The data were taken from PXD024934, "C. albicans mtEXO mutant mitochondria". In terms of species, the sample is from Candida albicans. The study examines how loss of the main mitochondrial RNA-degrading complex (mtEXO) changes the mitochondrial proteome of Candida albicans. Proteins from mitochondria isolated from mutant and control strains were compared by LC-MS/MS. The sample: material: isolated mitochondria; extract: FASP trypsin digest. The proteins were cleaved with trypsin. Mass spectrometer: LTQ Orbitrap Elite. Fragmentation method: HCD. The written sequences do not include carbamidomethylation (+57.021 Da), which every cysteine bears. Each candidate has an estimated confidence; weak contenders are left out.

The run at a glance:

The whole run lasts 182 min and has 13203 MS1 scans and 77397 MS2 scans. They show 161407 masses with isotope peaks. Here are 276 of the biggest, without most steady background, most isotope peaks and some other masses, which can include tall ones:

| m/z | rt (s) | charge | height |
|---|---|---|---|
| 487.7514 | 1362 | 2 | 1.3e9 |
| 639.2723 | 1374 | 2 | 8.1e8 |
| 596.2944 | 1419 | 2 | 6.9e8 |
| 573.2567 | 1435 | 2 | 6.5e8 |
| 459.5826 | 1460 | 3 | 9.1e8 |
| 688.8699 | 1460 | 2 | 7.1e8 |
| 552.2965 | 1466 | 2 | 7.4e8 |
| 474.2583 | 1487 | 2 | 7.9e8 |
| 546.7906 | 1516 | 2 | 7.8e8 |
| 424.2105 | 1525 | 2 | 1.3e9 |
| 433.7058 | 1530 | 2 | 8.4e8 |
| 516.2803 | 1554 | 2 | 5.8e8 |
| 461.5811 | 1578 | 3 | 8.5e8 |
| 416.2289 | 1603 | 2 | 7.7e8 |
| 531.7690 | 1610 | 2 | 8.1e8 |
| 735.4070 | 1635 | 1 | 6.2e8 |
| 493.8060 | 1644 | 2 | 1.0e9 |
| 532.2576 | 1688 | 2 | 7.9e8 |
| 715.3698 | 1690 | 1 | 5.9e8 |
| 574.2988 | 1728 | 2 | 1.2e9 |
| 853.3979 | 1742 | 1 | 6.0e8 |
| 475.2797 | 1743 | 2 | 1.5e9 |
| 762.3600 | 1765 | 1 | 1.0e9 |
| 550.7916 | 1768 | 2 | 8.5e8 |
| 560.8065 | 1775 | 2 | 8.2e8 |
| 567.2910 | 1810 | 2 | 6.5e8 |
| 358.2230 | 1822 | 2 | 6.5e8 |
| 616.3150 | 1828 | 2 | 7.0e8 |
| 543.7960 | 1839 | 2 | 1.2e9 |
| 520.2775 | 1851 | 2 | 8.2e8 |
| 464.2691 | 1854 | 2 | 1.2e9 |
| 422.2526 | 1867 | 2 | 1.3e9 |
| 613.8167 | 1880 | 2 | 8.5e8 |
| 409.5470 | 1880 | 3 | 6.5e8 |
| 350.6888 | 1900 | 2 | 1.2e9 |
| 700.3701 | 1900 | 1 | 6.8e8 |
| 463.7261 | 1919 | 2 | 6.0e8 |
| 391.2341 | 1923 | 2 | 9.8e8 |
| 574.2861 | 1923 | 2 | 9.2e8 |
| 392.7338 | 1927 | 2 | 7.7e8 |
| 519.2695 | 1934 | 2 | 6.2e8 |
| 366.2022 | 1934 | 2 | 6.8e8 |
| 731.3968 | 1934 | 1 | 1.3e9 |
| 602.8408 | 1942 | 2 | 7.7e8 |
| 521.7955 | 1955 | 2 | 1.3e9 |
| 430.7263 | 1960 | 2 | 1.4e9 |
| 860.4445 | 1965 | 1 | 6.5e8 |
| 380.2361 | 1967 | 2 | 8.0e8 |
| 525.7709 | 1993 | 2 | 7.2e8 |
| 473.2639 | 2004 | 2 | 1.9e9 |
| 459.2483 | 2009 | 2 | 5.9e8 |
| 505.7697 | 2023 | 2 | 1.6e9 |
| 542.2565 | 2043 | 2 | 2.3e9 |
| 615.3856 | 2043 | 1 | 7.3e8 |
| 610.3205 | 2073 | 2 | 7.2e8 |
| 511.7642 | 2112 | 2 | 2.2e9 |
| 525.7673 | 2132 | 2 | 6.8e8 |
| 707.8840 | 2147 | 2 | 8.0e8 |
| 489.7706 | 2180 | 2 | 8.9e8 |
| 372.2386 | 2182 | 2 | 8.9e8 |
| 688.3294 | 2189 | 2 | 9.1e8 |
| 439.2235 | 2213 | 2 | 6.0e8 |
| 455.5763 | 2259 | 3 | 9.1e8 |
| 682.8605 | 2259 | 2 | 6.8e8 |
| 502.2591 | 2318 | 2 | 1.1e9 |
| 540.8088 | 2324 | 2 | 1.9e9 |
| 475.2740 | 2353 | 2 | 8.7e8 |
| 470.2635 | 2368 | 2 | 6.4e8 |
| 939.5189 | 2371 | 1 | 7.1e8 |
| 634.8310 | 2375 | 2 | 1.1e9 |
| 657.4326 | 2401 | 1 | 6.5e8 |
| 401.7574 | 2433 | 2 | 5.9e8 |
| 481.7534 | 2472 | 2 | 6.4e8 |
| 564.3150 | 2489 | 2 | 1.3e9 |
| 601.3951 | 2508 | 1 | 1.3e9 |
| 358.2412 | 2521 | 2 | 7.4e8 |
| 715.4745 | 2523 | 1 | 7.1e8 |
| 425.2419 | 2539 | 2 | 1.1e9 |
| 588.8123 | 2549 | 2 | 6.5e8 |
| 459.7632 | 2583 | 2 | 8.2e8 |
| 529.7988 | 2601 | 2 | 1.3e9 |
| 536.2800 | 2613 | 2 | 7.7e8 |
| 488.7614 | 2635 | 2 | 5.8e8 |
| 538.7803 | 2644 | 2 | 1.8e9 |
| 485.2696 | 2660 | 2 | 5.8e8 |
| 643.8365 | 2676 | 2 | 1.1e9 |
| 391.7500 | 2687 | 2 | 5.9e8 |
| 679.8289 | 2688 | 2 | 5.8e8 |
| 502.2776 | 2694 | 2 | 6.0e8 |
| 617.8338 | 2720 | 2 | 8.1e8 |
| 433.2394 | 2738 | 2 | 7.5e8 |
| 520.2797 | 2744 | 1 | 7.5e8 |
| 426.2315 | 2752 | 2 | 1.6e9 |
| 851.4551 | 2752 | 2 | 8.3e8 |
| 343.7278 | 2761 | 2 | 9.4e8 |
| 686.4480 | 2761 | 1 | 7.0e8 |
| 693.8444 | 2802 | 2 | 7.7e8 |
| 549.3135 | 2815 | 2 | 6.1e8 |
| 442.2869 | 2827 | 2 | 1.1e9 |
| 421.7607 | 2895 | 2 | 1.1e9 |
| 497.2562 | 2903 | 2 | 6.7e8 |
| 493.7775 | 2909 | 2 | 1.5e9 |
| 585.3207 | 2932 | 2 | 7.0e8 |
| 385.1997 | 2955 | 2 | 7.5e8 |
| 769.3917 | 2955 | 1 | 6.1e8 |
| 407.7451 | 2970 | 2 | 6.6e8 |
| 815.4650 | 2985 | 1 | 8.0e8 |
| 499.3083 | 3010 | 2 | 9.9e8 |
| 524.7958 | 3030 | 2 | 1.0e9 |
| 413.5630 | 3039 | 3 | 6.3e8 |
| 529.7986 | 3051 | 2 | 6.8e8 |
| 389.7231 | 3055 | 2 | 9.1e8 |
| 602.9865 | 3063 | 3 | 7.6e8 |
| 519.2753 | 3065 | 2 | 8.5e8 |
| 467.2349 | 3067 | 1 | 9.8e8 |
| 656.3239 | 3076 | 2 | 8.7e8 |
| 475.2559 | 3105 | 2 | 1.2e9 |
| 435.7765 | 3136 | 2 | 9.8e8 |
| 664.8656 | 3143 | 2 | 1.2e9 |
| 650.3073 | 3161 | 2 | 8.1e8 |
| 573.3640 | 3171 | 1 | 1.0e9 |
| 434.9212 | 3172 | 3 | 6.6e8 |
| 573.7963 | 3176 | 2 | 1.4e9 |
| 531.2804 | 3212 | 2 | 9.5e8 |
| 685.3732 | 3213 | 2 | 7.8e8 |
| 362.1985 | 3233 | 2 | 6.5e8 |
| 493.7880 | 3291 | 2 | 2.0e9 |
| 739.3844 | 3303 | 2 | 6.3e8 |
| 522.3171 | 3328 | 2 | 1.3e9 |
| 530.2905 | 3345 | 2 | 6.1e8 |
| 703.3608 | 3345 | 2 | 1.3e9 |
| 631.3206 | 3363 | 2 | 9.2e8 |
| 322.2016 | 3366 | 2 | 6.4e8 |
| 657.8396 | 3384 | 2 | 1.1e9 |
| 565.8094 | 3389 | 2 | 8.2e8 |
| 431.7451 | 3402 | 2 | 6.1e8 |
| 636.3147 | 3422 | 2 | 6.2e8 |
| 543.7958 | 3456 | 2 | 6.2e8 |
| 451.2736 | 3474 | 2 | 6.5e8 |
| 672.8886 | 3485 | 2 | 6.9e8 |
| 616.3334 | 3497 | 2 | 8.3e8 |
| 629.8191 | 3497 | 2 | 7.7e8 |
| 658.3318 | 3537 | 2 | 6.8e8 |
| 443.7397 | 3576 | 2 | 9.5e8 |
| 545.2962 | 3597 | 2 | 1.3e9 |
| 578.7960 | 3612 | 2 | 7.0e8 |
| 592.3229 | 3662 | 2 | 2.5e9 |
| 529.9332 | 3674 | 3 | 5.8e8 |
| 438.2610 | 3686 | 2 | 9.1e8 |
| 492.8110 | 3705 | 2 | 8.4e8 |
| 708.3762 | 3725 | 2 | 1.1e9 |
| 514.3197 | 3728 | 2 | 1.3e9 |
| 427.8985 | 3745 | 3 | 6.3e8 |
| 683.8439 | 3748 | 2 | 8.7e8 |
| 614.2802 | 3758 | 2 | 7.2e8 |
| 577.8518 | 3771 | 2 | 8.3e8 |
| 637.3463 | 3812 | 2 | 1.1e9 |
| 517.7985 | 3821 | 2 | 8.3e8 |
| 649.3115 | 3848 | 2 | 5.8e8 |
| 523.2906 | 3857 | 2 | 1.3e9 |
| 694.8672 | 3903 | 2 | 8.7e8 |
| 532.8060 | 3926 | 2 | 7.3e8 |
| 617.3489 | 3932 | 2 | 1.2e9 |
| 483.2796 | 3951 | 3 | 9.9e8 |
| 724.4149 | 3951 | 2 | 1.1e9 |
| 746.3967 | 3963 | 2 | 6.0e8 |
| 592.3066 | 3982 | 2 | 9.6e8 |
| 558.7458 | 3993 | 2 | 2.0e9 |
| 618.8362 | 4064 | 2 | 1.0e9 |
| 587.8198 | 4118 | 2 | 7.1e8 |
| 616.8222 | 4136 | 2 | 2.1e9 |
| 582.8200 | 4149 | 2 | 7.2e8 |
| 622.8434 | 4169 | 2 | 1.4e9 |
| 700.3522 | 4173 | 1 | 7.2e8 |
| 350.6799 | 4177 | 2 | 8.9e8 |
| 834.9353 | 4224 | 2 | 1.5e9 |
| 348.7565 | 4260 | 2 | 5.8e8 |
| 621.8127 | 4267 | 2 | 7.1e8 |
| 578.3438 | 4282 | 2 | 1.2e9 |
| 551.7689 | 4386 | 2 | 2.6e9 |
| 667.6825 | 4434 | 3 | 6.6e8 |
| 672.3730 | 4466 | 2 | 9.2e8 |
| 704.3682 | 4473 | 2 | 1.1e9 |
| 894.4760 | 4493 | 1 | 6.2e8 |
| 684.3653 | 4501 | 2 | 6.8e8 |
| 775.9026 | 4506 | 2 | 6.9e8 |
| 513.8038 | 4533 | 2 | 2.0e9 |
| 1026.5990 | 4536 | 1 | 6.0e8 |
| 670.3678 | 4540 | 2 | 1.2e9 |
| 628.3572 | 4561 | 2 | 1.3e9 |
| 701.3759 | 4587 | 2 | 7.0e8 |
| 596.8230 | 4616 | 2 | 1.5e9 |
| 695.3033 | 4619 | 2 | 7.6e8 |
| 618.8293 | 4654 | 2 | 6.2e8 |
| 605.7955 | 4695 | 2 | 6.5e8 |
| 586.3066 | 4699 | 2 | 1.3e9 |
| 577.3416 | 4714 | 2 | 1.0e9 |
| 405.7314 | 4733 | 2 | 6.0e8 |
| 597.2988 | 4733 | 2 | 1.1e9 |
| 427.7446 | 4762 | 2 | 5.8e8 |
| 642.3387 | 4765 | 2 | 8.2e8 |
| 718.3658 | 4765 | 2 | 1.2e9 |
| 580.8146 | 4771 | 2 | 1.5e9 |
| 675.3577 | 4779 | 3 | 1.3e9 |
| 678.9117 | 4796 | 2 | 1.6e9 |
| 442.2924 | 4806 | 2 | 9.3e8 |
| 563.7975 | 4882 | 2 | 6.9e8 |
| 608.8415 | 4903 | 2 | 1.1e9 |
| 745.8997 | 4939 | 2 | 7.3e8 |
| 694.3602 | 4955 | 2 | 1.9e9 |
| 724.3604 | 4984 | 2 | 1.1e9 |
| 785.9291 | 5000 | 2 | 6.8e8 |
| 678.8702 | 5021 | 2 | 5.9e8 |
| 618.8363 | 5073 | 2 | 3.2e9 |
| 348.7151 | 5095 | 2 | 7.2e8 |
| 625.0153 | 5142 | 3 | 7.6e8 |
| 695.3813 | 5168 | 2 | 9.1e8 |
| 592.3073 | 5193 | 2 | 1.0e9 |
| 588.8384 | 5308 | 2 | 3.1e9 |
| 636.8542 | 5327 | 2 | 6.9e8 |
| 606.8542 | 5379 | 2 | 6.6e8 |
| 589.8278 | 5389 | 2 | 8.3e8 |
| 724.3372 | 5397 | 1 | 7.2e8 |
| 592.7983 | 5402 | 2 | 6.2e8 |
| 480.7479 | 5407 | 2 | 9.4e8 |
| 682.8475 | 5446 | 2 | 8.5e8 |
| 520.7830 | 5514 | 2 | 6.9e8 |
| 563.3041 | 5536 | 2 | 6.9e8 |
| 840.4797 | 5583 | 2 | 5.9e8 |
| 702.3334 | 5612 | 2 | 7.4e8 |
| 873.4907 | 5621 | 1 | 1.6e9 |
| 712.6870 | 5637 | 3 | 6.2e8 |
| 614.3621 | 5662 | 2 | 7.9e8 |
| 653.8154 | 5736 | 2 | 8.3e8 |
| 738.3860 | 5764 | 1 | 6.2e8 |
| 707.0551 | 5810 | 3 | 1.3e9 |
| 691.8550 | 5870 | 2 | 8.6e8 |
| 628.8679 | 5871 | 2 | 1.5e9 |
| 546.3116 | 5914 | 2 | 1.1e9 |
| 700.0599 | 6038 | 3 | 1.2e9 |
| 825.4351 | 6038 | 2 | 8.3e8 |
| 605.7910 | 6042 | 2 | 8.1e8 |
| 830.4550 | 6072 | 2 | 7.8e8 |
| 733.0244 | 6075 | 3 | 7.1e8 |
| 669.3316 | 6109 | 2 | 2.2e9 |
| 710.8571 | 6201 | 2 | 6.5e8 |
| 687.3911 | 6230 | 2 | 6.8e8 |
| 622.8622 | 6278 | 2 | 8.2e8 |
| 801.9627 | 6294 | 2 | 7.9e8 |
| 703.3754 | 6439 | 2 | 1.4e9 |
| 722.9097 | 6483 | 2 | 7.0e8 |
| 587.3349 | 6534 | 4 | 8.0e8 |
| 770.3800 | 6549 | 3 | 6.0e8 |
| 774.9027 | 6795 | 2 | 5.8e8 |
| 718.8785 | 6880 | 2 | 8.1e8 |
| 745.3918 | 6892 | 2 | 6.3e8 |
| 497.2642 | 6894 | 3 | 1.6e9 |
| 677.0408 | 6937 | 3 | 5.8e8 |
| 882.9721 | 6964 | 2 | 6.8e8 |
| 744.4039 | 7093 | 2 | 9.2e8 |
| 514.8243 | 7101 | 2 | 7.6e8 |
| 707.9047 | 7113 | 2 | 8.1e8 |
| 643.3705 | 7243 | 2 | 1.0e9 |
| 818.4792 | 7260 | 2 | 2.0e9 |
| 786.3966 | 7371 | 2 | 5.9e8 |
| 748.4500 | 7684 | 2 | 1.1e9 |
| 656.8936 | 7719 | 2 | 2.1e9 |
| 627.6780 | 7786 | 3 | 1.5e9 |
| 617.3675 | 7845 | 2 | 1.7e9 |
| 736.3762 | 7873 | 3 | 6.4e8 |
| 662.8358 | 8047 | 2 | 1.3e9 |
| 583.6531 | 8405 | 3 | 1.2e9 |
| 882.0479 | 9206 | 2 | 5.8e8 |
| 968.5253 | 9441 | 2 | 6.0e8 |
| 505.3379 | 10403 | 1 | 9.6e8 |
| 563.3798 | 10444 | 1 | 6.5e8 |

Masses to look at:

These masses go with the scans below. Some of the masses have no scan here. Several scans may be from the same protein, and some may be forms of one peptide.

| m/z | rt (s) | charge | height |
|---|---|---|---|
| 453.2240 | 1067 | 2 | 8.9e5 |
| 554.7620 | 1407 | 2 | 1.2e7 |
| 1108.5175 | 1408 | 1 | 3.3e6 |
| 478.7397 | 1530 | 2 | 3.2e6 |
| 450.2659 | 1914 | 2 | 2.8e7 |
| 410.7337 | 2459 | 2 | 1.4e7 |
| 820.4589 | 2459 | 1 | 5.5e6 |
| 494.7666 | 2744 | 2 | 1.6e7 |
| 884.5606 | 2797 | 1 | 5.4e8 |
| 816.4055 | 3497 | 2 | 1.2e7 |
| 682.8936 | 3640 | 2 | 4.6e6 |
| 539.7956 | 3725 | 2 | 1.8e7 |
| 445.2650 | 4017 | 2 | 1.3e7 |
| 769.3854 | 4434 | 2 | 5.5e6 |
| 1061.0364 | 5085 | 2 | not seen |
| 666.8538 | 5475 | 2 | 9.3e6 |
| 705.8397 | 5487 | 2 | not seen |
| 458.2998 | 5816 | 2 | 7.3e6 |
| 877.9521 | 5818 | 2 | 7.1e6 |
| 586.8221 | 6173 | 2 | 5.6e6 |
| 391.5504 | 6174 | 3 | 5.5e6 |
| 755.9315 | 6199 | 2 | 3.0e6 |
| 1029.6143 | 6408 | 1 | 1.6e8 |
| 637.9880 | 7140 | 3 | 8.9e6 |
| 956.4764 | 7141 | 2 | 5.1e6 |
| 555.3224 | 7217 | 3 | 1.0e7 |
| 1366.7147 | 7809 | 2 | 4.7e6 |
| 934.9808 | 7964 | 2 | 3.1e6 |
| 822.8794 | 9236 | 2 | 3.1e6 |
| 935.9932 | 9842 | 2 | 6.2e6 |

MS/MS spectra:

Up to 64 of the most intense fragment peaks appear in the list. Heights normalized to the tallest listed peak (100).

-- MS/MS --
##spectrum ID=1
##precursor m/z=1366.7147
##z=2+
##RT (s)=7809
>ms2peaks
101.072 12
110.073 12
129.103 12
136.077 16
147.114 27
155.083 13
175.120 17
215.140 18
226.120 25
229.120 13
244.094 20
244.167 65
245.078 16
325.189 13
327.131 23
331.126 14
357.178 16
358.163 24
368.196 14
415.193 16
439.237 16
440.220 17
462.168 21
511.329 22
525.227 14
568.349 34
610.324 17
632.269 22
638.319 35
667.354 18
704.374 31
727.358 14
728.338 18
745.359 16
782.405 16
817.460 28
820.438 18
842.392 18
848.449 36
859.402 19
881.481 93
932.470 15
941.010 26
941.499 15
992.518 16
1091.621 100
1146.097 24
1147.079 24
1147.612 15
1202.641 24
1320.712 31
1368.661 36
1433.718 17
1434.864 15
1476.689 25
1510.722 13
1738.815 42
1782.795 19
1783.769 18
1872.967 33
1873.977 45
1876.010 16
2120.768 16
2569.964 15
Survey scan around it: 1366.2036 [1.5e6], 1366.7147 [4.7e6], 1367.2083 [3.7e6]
Identified fragments:
y1 +K	147.11
y2 +P	244.17
y5 +PGI	511.33
y6 +G	568.35
y9 +PSE	881.48
y11 +PL	1091.62
y13 +TQ	1320.71
b4	462.17
b6 +LG	632.27
b7 +L	745.36
b8 +N	859.40
y1-H2O	129.10
y12-NH3	1202.64
b7-H2O	727.36
b7-NH3	728.34
b8-NH3	842.39
LNP internal	325.19
PND internal	327.13
SQD internal	331.13
QDL internal	357.18
PNDL internal	440.22
imm(Q)	101.07
Likeliest peptide: MSQDLGLNPNDLITQPLPSEGPGIPK isolated at M+1 (0.50) or MSQDLGLNPN(deam)DLITQPLPSEGPGIPK (0.35)
Protein: Serine/threonine-protein kinase TOR (TOR1, A0A1D8PHX3)

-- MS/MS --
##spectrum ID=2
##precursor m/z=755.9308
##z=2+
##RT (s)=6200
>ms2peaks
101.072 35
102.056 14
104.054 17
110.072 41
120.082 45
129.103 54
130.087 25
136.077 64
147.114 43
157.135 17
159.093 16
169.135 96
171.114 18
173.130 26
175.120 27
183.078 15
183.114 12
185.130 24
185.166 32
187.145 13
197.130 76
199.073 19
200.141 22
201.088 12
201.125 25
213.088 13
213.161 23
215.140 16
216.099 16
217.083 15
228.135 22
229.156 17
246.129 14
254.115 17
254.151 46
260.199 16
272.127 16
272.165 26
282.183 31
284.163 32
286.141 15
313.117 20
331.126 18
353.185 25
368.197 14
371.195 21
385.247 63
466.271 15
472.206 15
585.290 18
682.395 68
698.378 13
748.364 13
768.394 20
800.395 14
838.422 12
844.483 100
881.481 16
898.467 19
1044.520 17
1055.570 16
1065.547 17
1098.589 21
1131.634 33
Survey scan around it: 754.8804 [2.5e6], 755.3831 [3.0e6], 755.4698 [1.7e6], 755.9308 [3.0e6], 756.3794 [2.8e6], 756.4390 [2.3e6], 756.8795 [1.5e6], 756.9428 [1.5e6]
Identified fragments:
y1 +R	175.12
y6	682.40
y8 +TD	898.47
y10 +SI	1098.59
b2 +LV	213.16
b3-H2O	282.18
a2	185.17
imm(E)	102.06
Likeliest peptide: LVSISITDPAPEIR (0.90)
Protein: Serine/threonine-protein kinase TOR (TOR1, A0A1D8PHX3)

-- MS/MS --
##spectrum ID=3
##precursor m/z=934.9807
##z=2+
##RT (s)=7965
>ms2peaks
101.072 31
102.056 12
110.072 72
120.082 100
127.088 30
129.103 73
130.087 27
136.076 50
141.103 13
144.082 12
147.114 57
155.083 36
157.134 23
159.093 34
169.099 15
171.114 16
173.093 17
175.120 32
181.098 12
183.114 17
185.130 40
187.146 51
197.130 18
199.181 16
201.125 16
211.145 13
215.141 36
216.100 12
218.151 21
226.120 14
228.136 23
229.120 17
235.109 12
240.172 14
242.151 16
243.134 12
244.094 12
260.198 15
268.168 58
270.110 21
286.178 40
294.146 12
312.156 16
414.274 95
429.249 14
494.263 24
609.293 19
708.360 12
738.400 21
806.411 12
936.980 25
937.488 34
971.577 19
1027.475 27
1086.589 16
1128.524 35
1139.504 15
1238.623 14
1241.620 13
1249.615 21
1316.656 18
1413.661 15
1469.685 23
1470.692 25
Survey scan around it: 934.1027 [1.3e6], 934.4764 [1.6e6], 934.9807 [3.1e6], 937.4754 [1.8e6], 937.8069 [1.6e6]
Identified fragments:
y1 +K	147.11
y2 +A	218.15
y4 +FE	494.26
y5 +D	609.29
y6 +V	708.36
y9 +GDF	1027.48
y10 +T	1128.52
y11 +L	1241.62
y14 +GGN	1469.69
b2 +LA	185.13
b3 +T	286.18
y1-H2O	129.10
y1-NH3	130.09
y2-NH3	201.13
b3-H2O	268.17
a2	157.13
LGG internal	228.14
imm(E)	102.06
imm(F)	120.08
y14 M+1	1470.69
Likeliest peptide: LATLGGNLTGDFVDFEAK isolated at M+1 (0.75) or LATLGGN(deam)LTGDFVDFEAK (0.20)
Protein: Serine/threonine-protein kinase TOR (TOR1, A0A1D8PHX3)

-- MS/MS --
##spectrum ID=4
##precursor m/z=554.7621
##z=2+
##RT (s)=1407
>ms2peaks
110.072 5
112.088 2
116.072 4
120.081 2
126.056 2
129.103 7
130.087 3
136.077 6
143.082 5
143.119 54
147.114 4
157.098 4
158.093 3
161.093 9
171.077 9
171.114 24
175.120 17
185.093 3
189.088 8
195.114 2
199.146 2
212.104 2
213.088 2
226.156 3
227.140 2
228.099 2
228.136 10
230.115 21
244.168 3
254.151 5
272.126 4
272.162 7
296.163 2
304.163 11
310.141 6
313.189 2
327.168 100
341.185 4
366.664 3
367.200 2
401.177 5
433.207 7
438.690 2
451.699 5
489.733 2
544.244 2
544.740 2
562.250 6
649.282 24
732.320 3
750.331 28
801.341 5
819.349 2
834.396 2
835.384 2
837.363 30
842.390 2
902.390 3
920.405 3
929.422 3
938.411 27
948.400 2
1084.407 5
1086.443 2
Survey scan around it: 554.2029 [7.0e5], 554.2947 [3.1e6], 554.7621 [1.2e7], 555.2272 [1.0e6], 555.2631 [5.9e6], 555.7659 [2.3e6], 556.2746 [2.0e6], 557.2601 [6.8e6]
Identified fragments:
y1 +R	175.12
y2 +E	304.16
y3 +E	433.21
y4 +E	562.25
y5 +S	649.28
y6 +T	750.33
y7 +S	837.36
y8 +T	938.41
b2 +GL	171.11
b3 +T	272.16
y1-NH3	158.09
y4-H2O	544.24
y6-H2O	732.32
y6-H2O²⁺	366.66
y7-H2O	819.35
y8-H2O	920.41
b3-H2O	254.15
b4-H2O	341.19
a2	143.12
a3	244.17
TS-CO internal	161.09
TS-H2O internal	171.08
TS internal	189.09
imm(R-NH3)	112.09
Likeliest peptide: GLTSTSEEER (0.99)
Protein: Serine/threonine-protein kinase TOR (TOR1, A0A1D8PHX3)

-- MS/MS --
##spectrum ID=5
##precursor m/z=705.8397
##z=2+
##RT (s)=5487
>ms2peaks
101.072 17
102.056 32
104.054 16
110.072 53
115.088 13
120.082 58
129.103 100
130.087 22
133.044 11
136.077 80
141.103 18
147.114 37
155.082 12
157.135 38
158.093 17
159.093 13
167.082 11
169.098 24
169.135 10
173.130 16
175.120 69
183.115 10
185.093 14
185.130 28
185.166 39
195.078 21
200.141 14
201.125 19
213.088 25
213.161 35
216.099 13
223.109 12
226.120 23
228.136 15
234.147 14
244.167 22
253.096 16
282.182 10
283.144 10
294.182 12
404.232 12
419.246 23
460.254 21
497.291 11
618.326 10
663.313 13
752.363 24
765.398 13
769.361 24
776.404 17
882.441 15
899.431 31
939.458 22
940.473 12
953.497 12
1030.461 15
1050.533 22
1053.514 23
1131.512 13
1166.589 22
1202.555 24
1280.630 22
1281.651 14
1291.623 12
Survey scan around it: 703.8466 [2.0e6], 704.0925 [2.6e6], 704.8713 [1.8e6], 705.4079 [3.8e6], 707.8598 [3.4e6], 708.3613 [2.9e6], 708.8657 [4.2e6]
Identified fragments:
y1 +K	147.11
y2 +S	234.15
y6	769.36
y7 +I	882.44
y9 +PA	1050.53
y11 +TE	1280.63
y1-H2O	129.10
y1-NH3	130.09
b2-H2O	213.09
a1	102.06
imm(F)	120.08
imm(C(cam))	133.04
Likeliest peptide: ETEPAIFDCISK isolated at M+1 (0.99)
Protein: Serine/threonine-protein kinase TOR (TOR1, A0A1D8PHX3)

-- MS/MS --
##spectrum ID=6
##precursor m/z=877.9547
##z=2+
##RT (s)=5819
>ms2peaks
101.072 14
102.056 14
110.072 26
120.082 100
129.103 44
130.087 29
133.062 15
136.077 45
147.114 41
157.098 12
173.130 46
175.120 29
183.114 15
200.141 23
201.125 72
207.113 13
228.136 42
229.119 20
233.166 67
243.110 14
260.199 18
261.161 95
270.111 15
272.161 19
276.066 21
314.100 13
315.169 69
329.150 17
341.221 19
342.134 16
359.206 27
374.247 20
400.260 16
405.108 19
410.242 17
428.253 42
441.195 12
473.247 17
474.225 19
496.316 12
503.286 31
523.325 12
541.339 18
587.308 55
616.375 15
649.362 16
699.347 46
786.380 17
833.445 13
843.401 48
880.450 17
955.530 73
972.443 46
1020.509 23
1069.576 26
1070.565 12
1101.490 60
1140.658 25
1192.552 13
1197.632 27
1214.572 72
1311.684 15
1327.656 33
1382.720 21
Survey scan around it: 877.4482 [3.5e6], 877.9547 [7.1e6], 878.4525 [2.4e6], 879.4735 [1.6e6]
Identified fragments:
y1 +R	175.12
y3 +PS	359.21
y4 +N	473.25
y6 +PE	699.35
y7 +S	786.38
y8 +G	843.40
y9 +E	972.44
y10 +E	1101.49
y11 +L	1214.57
y12 +L	1327.66
b2 +SL	201.13
b3 +N	315.17
b4 +L	428.25
b5 +L	541.34
b2-H2O	183.11
b4-H2O	410.24
b5-H2O	523.33
a2	173.13
a4	400.26
LNL internal	341.22
imm(E)	102.06
Likeliest peptide: SLNLLLEEGSPENPSR (0.99)
Protein: Serine/threonine-protein kinase TOR (TOR1, A0A1D8PHX3)

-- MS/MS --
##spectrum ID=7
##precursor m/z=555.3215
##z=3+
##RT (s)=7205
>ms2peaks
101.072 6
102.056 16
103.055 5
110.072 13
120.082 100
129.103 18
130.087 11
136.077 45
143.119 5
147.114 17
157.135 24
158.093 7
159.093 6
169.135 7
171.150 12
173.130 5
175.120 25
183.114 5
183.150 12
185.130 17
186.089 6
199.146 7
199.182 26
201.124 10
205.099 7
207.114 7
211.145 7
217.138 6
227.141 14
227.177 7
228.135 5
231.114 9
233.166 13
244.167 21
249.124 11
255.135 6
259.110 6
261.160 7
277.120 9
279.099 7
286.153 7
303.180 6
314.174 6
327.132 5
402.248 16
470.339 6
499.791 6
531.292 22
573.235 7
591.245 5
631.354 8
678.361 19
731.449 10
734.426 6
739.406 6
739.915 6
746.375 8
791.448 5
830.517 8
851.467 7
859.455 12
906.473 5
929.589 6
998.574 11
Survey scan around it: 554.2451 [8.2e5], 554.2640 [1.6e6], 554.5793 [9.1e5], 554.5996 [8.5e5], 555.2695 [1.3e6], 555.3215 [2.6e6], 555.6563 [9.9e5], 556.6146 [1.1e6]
Identified fragments:
y1 +K	147.11
y8	998.57
y8²⁺	499.79
b2 +LI	227.18
y1-H2O	129.10
y1-NH3	130.09
a2	199.18
imm(H)	110.07
imm(Y)	136.08
Likeliest peptide: LIGGDPLPLHLDIYK (0.60)
Protein: Serine/threonine-protein kinase TOR (TOR1, A0A1D8PHX3), if the peptide is right
Likely also present: EFENAYDLFEVQR/3 at m/z 553.93, with y1 175.12, b2 277.12, y2 303.18, y3 402.25, y4 531.29, b5 591.25, y5 678.36, y7 906.47

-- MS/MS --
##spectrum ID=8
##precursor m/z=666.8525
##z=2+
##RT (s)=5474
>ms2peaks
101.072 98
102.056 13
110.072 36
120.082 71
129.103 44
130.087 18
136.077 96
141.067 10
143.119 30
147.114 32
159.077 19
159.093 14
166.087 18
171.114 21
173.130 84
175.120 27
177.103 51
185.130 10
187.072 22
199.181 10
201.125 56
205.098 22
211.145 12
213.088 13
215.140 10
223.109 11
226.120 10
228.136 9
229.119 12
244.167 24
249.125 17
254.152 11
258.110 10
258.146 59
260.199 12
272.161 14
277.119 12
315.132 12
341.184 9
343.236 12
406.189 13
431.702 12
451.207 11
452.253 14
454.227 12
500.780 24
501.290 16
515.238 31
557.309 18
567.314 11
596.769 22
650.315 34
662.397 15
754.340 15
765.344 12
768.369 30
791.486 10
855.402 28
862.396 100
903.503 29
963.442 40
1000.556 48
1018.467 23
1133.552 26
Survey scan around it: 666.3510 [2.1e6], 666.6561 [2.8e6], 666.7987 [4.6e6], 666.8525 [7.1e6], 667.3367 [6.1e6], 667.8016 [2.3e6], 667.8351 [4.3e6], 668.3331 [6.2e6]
Identified fragments:
y1 +K	147.11
y2 +I	260.20
y6	662.40
y9 +PGS	903.50
y9²⁺	452.25
y10 +P	1000.56
y10²⁺	500.78
b2 +GF	205.10
b8	768.37
y1-H2O	129.10
y1-NH3	130.09
y3-H2O	343.24
a2	177.10
GTI-H2O internal	254.15
GTI internal	272.16
imm(Q)	101.07
imm(F)	120.08
Likeliest peptide: GFQPPGSPFGTIK (0.99)
Protein: Serine/threonine-protein kinase TOR (TOR1, A0A1D8PHX3)
Likely also present: SLGLTPDMIACR/2 at m/z 667.34, with y1 175.12, b2 201.13, b3 258.15, y3 406.19, y5 650.32, y6 765.34, y7 862.40, y8 963.44, y10 1133.55

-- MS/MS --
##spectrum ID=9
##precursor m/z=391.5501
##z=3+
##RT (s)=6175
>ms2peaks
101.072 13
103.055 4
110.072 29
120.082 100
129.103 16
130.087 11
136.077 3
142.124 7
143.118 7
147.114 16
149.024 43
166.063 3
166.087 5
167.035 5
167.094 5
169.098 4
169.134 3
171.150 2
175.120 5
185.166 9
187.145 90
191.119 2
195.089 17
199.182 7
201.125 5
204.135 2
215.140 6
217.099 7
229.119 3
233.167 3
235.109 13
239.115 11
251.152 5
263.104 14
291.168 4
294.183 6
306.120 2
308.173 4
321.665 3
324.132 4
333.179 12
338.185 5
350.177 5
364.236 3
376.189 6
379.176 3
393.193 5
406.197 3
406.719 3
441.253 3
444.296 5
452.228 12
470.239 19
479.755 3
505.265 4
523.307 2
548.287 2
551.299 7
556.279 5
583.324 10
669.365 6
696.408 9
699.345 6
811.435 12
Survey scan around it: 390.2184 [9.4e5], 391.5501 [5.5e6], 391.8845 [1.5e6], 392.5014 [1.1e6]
Identified fragments:
y1 +K	147.11
y3 +GE	333.18
y3²⁺	167.09
y4 +H	470.24
y5 +L	583.32
y6 +L	696.41
y7 +D	811.44
y8²⁺ +F	479.76
b2 +TI	215.14
y1-H2O	129.10
y1-NH3	130.09
y4-H2O	452.23
a2	187.15
HG internal	195.09
DL-CO internal	201.13
DL internal	229.12
FD-CO internal	235.11
LH internal	251.15
FD internal	263.10
HGE-H2O internal	306.12
LHG internal	308.17
HGE internal	324.13
LLH internal	364.24
IFD internal	376.19
imm(H)	110.07
imm(F)	120.08
Likeliest peptide: TIFDLLHGEK (0.99)
Protein: Serine/threonine-protein kinase TOR (TOR1, A0A1D8PHX3)

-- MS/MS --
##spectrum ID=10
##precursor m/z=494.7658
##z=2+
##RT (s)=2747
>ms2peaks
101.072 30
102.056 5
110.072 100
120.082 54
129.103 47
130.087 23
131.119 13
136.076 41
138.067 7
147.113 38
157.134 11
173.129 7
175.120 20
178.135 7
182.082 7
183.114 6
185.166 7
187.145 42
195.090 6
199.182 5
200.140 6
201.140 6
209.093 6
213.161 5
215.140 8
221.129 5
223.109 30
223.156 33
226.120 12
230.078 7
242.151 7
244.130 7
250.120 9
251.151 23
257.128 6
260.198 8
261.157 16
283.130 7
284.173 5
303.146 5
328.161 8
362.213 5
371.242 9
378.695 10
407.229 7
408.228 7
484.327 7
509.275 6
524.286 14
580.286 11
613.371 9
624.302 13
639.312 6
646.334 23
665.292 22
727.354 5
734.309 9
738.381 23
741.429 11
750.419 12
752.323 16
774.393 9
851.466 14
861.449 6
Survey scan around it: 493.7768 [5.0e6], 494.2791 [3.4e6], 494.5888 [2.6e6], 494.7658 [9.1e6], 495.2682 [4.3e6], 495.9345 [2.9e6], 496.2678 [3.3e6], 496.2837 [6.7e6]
Identified fragments:
y1 +R	175.12
y4 +FTT	524.29
y5 +D	639.31
y6 +V	738.38
y7 +L	851.47
b2 +HL	251.15
a2	223.16
imm(H)	110.07
imm(F)	120.08
Likeliest peptide: HLVDFTTR (0.99)
Protein: Serine/threonine-protein kinase TOR (TOR1, A0A1D8PHX3)

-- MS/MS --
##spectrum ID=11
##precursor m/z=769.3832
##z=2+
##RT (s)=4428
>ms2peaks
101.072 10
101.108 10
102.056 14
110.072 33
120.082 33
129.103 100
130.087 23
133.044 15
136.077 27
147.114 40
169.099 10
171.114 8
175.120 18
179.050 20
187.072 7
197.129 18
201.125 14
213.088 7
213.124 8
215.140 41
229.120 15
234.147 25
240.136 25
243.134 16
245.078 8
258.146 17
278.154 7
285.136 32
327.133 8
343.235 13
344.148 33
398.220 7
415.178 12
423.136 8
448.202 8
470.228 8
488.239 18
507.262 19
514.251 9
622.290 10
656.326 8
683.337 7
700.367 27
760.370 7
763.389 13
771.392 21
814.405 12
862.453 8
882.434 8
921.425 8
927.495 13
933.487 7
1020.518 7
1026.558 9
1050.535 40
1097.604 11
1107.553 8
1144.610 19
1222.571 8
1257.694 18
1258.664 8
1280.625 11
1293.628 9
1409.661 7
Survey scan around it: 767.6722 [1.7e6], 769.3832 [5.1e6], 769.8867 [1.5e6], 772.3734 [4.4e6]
Identified fragments:
y1 +K	147.11
y2 +S	234.15
y4 +CI	507.26
y5 +D	622.29
y7 +IF	882.43
y9 +PA	1050.54
y11 +TE	1280.63
y12 +E	1409.66
b2 +KE	258.15
b4 +TE	488.24
b6 +PA	656.33
y1-H2O	129.10
y1-NH3	130.09
b2-H2O	240.14
b4-H2O	470.23
a1	101.11
FDC internal	423.14
imm(E)	102.06
imm(F)	120.08
imm(C(cam))	133.04
Likeliest peptide: KETEPAIFDCISK (0.99)
Protein: Serine/threonine-protein kinase TOR (TOR1, A0A1D8PHX3)

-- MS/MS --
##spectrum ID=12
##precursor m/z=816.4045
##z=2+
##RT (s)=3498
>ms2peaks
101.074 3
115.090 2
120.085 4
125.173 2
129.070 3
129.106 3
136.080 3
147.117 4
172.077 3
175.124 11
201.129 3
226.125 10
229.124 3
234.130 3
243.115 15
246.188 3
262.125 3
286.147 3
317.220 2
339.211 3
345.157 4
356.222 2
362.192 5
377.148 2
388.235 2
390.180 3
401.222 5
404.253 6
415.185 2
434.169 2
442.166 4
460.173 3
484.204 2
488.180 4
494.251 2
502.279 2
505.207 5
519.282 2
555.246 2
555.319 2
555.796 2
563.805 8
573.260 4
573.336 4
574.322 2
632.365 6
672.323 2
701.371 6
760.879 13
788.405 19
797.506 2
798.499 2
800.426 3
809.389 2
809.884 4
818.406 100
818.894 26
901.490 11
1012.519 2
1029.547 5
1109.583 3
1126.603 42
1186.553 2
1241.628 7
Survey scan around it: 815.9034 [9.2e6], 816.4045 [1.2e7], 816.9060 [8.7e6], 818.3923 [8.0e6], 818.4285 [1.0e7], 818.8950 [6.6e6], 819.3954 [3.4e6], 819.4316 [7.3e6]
Identified fragments:
y3 +NVR	388.24
y4 +N	502.28
y6 +QA	701.37
y7 +S	788.41
y8 +L	901.49
y9 +Q	1029.55
y10 +P	1126.60
y10²⁺	563.81
y11 +D	1241.63
b4	390.18
b5 +D	505.21
y9-NH3	1012.52
y10-NH3	1109.58
b5-NH3	488.18
NFD internal	377.15
GNFD internal	434.17
Likeliest peptide: AGNFDPQLSQANNVR isolated at M+1 (0.99)
Protein: Serine/threonine-protein kinase TOR (TOR1, A0A1D8PHX3)

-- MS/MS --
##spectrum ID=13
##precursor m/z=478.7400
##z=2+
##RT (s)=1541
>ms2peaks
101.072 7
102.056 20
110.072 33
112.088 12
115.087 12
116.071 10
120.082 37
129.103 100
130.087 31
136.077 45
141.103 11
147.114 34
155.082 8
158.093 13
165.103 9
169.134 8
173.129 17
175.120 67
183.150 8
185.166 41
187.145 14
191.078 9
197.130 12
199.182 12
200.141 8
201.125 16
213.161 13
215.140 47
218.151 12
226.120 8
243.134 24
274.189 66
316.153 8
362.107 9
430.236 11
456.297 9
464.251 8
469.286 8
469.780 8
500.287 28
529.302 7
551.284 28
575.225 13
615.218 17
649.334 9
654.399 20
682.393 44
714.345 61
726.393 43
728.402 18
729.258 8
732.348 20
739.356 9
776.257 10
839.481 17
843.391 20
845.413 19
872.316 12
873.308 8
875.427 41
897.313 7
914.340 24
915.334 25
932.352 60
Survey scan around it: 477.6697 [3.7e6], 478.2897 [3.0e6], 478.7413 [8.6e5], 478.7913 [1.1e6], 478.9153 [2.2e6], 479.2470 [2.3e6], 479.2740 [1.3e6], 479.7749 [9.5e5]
Identified fragments:
y1 +R	175.12
y4 +TTS	464.25
y5 +S	551.28
y6 +Y	714.35
y7 +E	843.39
b2 +LE	243.13
y1-NH3	158.09
a2	215.14
imm(E)	102.06
imm(R-NH3)	112.09
imm(Y)	136.08
Likeliest peptide: LEYSTTSR (0.99)
Protein: Serine/threonine-protein kinase TOR (TOR1, A0A1D8PHX3)

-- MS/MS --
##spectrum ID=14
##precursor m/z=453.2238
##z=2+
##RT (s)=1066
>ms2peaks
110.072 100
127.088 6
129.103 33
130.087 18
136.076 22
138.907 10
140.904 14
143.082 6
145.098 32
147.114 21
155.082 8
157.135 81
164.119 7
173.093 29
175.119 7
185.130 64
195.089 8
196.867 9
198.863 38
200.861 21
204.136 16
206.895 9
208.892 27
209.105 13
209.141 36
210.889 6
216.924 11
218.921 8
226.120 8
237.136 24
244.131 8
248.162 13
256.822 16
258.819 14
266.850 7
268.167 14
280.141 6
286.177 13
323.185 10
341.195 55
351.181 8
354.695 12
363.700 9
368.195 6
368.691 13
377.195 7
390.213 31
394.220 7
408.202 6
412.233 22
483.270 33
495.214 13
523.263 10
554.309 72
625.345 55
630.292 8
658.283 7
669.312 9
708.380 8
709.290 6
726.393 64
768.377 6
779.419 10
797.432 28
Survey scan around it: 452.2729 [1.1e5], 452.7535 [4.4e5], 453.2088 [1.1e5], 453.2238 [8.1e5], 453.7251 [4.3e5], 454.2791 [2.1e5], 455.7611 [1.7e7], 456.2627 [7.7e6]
Identified fragments:
y1 +K	147.11
y2 +T	248.16
y5 +EEY	669.31
y6 +V	768.38
b2 +HV	237.14
b4 +EE	495.21
b5 +Y	658.28
y1-H2O	129.10
y1-NH3	130.09
a2	209.14
a5	630.29
imm(H)	110.07
imm(Y)	136.08
Likeliest peptide: HVEEYTK (0.99)
Protein: Serine/threonine-protein kinase TOR (TOR1, A0A1D8PHX3)

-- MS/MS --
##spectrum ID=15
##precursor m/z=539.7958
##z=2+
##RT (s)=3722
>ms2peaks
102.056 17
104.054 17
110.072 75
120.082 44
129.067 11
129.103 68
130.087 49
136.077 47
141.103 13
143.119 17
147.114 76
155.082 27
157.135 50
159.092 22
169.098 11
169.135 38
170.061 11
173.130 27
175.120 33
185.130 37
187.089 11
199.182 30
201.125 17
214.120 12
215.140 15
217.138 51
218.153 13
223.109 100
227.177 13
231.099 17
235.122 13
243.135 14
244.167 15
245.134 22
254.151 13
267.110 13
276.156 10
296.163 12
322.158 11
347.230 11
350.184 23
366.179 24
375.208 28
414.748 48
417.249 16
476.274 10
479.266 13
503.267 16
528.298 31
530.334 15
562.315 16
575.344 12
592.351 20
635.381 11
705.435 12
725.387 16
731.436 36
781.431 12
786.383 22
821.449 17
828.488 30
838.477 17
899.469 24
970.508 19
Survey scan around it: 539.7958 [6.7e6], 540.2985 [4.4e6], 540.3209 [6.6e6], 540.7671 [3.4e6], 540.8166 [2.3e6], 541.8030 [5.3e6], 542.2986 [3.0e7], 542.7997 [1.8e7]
Identified fragments:
y1 +K	147.11
y2 +E	276.16
y5 +LFV	635.38
b2 +VN	214.12
y1-H2O	129.10
y1-NH3	130.09
imm(E)	102.06
imm(F)	120.08
Likeliest peptide: VNTELFVEK (0.90)
Protein: Serine/threonine-protein kinase TOR (TOR1, A0A1D8PHX3)

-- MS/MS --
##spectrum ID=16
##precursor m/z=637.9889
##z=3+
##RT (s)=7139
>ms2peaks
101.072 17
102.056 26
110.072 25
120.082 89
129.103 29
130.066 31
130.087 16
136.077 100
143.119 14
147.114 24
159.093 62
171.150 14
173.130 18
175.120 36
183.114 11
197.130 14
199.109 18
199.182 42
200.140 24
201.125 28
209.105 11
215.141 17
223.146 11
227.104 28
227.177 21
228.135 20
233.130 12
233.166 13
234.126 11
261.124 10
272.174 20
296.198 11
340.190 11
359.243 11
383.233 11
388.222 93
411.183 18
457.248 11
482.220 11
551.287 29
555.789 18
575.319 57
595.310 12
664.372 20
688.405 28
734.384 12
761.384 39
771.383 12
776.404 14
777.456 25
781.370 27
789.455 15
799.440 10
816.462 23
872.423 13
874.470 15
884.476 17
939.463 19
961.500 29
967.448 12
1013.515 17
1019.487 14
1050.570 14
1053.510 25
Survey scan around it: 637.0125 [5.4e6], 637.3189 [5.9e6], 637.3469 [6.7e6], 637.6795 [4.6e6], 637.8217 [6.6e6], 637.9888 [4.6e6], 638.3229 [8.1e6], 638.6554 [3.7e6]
Identified fragments:
y1 +R	175.12
y3 +LA	359.24
y5 +SE	575.32
y6 +L	688.41
y7 +Q	816.46
b3 +CLH	411.18
b4 +A	482.22
b5 +L	595.31
b7 +GE	781.37
b8 +W	967.45
y7-NH3	799.44
a8	939.46
imm(Q)	101.07
imm(E)	102.06
imm(H)	110.07
imm(W)	159.09
Likeliest peptide: CLHALGEWEQLSELAR (0.99)
Protein: Serine/threonine-protein kinase TOR (TOR1, A0A1D8PHX3)
Likely also present: YPELWQFYK/2 at m/z 637.32, with y1 147.11, b2 261.12, y3 457.25, y5 771.38, y6 884.48, y7 1013.52

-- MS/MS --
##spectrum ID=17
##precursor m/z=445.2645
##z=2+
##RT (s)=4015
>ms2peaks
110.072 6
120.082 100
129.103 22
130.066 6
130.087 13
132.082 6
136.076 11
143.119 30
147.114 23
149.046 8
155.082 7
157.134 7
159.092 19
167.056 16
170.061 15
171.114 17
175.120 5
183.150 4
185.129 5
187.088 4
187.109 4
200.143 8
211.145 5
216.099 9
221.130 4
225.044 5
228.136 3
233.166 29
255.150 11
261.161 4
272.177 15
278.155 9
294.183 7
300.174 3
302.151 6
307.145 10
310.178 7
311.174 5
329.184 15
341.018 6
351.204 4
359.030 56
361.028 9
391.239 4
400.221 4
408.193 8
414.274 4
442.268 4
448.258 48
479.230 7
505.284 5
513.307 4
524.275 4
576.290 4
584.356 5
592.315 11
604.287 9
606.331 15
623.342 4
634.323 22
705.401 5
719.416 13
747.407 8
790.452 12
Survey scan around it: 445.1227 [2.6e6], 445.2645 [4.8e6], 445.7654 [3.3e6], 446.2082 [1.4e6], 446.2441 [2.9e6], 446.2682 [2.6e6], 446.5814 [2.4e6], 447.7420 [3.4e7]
Identified fragments:
y1 +K	147.11
y2 +M	278.16
y3 +L	391.24
y4 +N	505.28
y5 +T	606.33
y6 +I	719.42
y7 +A	790.45
b2 +VA	171.11
y1-H2O	129.10
y1-NH3	130.09
y6-H2O²⁺	351.20
a2	143.12
Likeliest peptide: VAITNLMK (0.99)
Protein: Serine/threonine-protein kinase TOR (TOR1, A0A1D8PHX3)

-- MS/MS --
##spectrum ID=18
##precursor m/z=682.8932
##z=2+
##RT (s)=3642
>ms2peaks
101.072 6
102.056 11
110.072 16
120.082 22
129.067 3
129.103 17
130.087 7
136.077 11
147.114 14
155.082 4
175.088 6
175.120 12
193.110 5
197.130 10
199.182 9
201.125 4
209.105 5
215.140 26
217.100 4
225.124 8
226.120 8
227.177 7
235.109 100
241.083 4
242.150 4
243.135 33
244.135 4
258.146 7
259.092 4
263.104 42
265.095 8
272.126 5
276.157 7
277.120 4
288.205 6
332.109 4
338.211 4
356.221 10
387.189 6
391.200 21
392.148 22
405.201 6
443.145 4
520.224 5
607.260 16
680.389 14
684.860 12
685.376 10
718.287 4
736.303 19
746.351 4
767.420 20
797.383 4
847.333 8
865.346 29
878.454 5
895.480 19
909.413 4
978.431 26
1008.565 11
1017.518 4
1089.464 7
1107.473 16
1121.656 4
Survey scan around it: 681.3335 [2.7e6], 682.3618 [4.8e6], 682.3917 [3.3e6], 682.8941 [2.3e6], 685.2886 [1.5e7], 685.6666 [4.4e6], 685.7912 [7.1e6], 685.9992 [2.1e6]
Identified fragments:
y1 +R	175.12
y2 +I	288.21
y6	680.39
y7 +S	767.42
y8 +Q	895.48
y9 +L	1008.57
y10 +L	1121.66
b2 +EL	243.14
b3 +L	356.22
y8-NH3	878.45
b2-H2O	225.12
b3-H2O	338.21
a1	102.06
a2	215.14
SPS internal	272.13
imm(Q)	101.07
imm(H)	110.07
Likeliest peptide: ELLLQSPSHAIR isolated at M+1 (0.99)
Protein: Serine/threonine-protein kinase TOR (TOR1, A0A1D8PHX3)

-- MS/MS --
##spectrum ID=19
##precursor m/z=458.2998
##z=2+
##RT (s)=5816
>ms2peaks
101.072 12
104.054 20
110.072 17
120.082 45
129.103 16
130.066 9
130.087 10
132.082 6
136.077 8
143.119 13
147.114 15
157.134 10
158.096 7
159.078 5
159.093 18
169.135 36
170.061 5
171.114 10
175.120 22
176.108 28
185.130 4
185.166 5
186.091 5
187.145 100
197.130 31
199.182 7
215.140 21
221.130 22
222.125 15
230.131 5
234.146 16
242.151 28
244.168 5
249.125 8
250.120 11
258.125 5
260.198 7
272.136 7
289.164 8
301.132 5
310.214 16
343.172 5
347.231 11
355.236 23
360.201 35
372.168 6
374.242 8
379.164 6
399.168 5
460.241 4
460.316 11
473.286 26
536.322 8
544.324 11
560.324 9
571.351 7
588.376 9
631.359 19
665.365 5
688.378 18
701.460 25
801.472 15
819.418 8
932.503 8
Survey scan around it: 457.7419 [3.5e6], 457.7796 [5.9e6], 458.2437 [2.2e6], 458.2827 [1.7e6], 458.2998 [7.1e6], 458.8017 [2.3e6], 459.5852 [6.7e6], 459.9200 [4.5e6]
Identified fragments:
y1 +K	147.11
y2 +S	234.15
y3 +L	347.23
y4 +L	460.32
y5 +Q	588.38
y6 +I	701.46
b2 +TL	215.14
y1-H2O	129.10
y1-NH3	130.09
y5-NH3	571.35
b2-H2O	197.13
b3-H2O	310.21
a2	187.15
LIQ internal	355.24
imm(Q)	101.07
Likeliest peptide: TLIQLLSK (0.99)
Protein: Serine/threonine-protein kinase TOR (TOR1, A0A1D8PHX3)

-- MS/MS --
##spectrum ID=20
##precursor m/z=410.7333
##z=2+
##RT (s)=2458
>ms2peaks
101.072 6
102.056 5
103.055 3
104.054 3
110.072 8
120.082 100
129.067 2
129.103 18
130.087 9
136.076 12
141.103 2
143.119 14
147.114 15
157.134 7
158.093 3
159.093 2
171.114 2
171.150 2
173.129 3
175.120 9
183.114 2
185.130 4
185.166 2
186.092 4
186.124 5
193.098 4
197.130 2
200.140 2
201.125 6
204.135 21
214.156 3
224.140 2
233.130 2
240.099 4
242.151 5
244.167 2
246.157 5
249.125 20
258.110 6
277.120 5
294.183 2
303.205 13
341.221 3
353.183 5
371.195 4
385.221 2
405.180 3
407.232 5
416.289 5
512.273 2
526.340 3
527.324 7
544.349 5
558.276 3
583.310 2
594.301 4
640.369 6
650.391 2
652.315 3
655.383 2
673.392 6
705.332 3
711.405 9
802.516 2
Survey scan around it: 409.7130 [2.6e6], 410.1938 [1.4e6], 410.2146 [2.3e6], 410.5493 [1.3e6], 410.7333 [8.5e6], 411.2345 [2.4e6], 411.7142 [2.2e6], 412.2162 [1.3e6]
Identified fragments:
y1 +K	147.11
y2 +G	204.14
y3 +V	303.21
y4 +L	416.29
y5 +Q	544.35
y6 +E	673.39
b2 +FE	277.12
b3 +Q	405.18
y1-H2O	129.10
y1-NH3	130.09
y2-H2O	186.12
y5-NH3	527.32
y6-H2O	655.38
a2	249.13
QL-CO internal	214.16
EQ-H2O internal	240.10
QL internal	242.15
EQ internal	258.11
QLV internal	341.22
EQL-H2O internal	353.18
EQL internal	371.20
imm(Q)	101.07
imm(E)	102.06
imm(F)	120.08
Likeliest peptide: FEQLVGK (0.99)
Protein: Serine/threonine-protein kinase TOR (TOR1, A0A1D8PHX3)

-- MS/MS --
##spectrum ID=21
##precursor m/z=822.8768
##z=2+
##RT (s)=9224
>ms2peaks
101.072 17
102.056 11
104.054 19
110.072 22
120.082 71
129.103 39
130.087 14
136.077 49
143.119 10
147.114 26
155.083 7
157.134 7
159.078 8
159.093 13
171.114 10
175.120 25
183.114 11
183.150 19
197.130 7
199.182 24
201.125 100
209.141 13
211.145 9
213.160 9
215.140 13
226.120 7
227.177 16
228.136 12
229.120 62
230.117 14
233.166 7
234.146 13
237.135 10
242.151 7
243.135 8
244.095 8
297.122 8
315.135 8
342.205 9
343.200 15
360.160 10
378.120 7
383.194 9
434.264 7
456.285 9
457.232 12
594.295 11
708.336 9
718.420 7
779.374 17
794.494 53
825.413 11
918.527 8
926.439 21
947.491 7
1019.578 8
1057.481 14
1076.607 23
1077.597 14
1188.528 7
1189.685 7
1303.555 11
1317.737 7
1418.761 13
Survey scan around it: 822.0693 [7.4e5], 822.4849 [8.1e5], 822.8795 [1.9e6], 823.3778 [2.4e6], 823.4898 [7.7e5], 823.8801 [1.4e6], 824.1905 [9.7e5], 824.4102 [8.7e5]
Identified fragments:
y1 +K	147.11
y2 +S	234.15
y4 +SL	434.26
y5 +C	594.30
y6 +N	708.34
y7 +A	779.37
y8 +F	926.44
y9 +M	1057.48
y10 +M	1188.53
y11 +D	1303.56
b2 +DI	229.12
b3 +L	342.21
b4 +D	457.23
y1-H2O	129.10
y1-NH3	130.09
a2	201.13
LDM internal	360.16
DMM internal	378.12
imm(M)	104.05
imm(F)	120.08
Likeliest peptide: DILDMMFANCSLSK (0.99)
Protein: Serine/threonine-protein kinase TOR (TOR1, A0A1D8PHX3)

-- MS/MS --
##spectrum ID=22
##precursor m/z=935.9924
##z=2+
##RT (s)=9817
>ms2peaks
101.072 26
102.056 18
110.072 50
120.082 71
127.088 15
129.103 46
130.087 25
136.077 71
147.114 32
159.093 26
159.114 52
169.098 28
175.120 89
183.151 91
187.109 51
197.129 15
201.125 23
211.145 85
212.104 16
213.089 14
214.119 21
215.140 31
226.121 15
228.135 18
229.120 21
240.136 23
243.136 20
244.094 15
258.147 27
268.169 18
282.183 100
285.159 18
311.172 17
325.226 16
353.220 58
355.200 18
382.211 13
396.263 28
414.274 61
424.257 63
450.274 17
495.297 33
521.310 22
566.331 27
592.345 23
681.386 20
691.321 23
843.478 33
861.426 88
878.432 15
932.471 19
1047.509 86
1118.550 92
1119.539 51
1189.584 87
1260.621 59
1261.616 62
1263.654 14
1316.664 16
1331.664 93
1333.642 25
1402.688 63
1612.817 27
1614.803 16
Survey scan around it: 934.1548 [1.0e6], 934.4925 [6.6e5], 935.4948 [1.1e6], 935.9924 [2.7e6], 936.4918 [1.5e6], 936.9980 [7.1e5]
Identified fragments:
y1 +R	175.12
y5	691.32
y7 +GL	861.43
y8 +W	1047.51
y9 +A	1118.55
y10 +A	1189.58
y11 +A	1260.62
y12 +A	1331.66
y13 +A	1402.69
b2 +SV	187.11
b3 +A	258.15
b4 +P	355.20
b2-H2O	169.10
b3-H2O	240.14
b5-H2O	450.27
b6-H2O	521.31
b7-H2O	592.35
a2	159.11
PL-CO internal	183.15
LS internal	201.13
PL internal	211.15
AAA internal	214.12
VAP internal	268.17
APL internal	282.18
AAAA internal	285.16
APLA internal	353.22
PLAAA internal	424.26
PLAAAA internal	495.30
imm(Q)	101.07
imm(W)	159.09
y11 M+1	1261.62
Likeliest peptide: SVAPLAAAAAWGLSQWDR isolated at M+1 (0.99)
Protein: Serine/threonine-protein kinase TOR (TOR1, A0A1D8PHX3)

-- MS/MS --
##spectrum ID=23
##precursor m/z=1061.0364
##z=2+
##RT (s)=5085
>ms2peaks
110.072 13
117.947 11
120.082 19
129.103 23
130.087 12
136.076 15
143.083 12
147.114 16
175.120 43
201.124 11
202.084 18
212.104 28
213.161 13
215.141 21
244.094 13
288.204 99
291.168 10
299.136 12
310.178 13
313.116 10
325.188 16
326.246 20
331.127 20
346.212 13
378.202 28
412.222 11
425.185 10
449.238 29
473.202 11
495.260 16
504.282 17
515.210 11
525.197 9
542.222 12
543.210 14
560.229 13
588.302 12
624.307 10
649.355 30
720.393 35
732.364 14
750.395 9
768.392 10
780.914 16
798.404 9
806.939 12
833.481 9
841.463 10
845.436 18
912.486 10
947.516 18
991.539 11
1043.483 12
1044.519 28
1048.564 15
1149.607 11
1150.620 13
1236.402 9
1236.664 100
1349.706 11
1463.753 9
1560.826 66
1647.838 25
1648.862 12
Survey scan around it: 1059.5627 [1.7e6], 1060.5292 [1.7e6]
Identified fragments:
y1 +K	147.11
y3 +GS	291.17
y4 +S	378.20
y5 +A	449.24
y7 +SL	649.36
y8 +A	720.39
y9 +I	833.48
y10 +N	947.52
y11 +T	1048.56
y12 +T	1149.61
y13 +S	1236.66
y14 +I	1349.71
y15 +N	1463.75
y16 +P	1560.83
y16²⁺	780.91
y17 +S	1647.84
b2 +AA	143.08
b5 +SNE	473.20
b6 +S	560.23
y1-H2O	129.10
y1-NH3	130.09
b3-H2O	212.10
b6-H2O	542.22
b6-NH3	543.21
IS internal	201.12
SN internal	202.08
NE internal	244.09
SPN internal	299.14
SNE-H2O internal	313.12
PNI internal	325.19
SNE internal	331.13
SPNI internal	412.22
y12 M+1	1150.62
Likeliest peptide: AASNESPNISTTNIASLASGSK isolated at M+1 (0.99)
Protein: Serine/threonine-protein kinase TOR (TOR1, A0A1D8PHX3)

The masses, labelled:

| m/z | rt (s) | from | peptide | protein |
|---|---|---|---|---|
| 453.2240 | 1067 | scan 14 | HVEEYTK | TOR1 |
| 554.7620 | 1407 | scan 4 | GLTSTSEEER | TOR1 |
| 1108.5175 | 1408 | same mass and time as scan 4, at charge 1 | GLTSTSEEER | TOR1 |
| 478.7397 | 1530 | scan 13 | LEYSTTSR | TOR1 |
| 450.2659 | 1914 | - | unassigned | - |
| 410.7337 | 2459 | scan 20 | FEQLVGK | TOR1 |
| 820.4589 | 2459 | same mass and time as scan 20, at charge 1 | FEQLVGK | TOR1 |
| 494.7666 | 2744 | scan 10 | HLVDFTTR | TOR1 |
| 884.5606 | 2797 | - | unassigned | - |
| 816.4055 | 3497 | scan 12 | AGNFDPQLSQANNVR isolated at M+1 | TOR1 |
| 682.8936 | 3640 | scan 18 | ELLLQSPSHAIR isolated at M+1 | TOR1 |
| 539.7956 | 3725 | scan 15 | VNTELFVEK | TOR1 |
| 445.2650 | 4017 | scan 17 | VAITNLMK | TOR1 |
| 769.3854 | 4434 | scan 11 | KETEPAIFDCISK | TOR1 |
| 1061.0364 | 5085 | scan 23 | AASNESPNISTTNIASLASGSK isolated at M+1 | TOR1 |
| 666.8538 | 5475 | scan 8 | GFQPPGSPFGTIK | TOR1 |
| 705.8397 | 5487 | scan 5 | ETEPAIFDCISK isolated at M+1 | TOR1 |
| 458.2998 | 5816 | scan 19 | TLIQLLSK | TOR1 |
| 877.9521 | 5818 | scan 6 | SLNLLLEEGSPENPSR | TOR1 |
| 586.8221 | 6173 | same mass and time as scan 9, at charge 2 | TIFDLLHGEK | TOR1 |
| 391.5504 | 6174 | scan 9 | TIFDLLHGEK | TOR1 |
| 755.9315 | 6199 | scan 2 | LVSISITDPAPEIR | TOR1 |
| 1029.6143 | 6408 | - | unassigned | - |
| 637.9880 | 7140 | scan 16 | CLHALGEWEQLSELAR | TOR1 |
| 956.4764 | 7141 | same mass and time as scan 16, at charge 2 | CLHALGEWEQLSELAR | TOR1 |
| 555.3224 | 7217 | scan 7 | LIGGDPLPLHLDIYK (uncertain) | TOR1, if the peptide is right |
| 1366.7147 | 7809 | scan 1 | MSQDLGLNPNDLITQPLPSEGPGIPK isolated at M+1 (uncertain) | TOR1 |
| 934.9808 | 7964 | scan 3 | LATLGGNLTGDFVDFEAK isolated at M+1 (uncertain) | TOR1 |
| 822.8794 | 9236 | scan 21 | DILDMMFANCSLSK | TOR1 |
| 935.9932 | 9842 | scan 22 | SVAPLAAAAAWGLSQWDR isolated at M+1 | TOR1 |

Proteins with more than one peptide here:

- Scans 1, 2, 3, 4, 5, 6, 8, 9, 10, 11, 12, 13, 14, 15, 16, 17, 18, 19, 20, 21, 22 and 23: 22 peptides of Serine/threonine-protein kinase TOR (TOR1, A0A1D8PHX3). These scans cover residues 25-34, 67-76, 134-151, 328-336, 412-433, 439-451, 467-480, 516-528, 640-653, 663-677, 716-731, 917-924, 1177-1183, 1249-1260, 1437-1452, 1465-1482, 1629-1644 and 1669-1709 of its 2482 residues. Scan 7 may belong here too.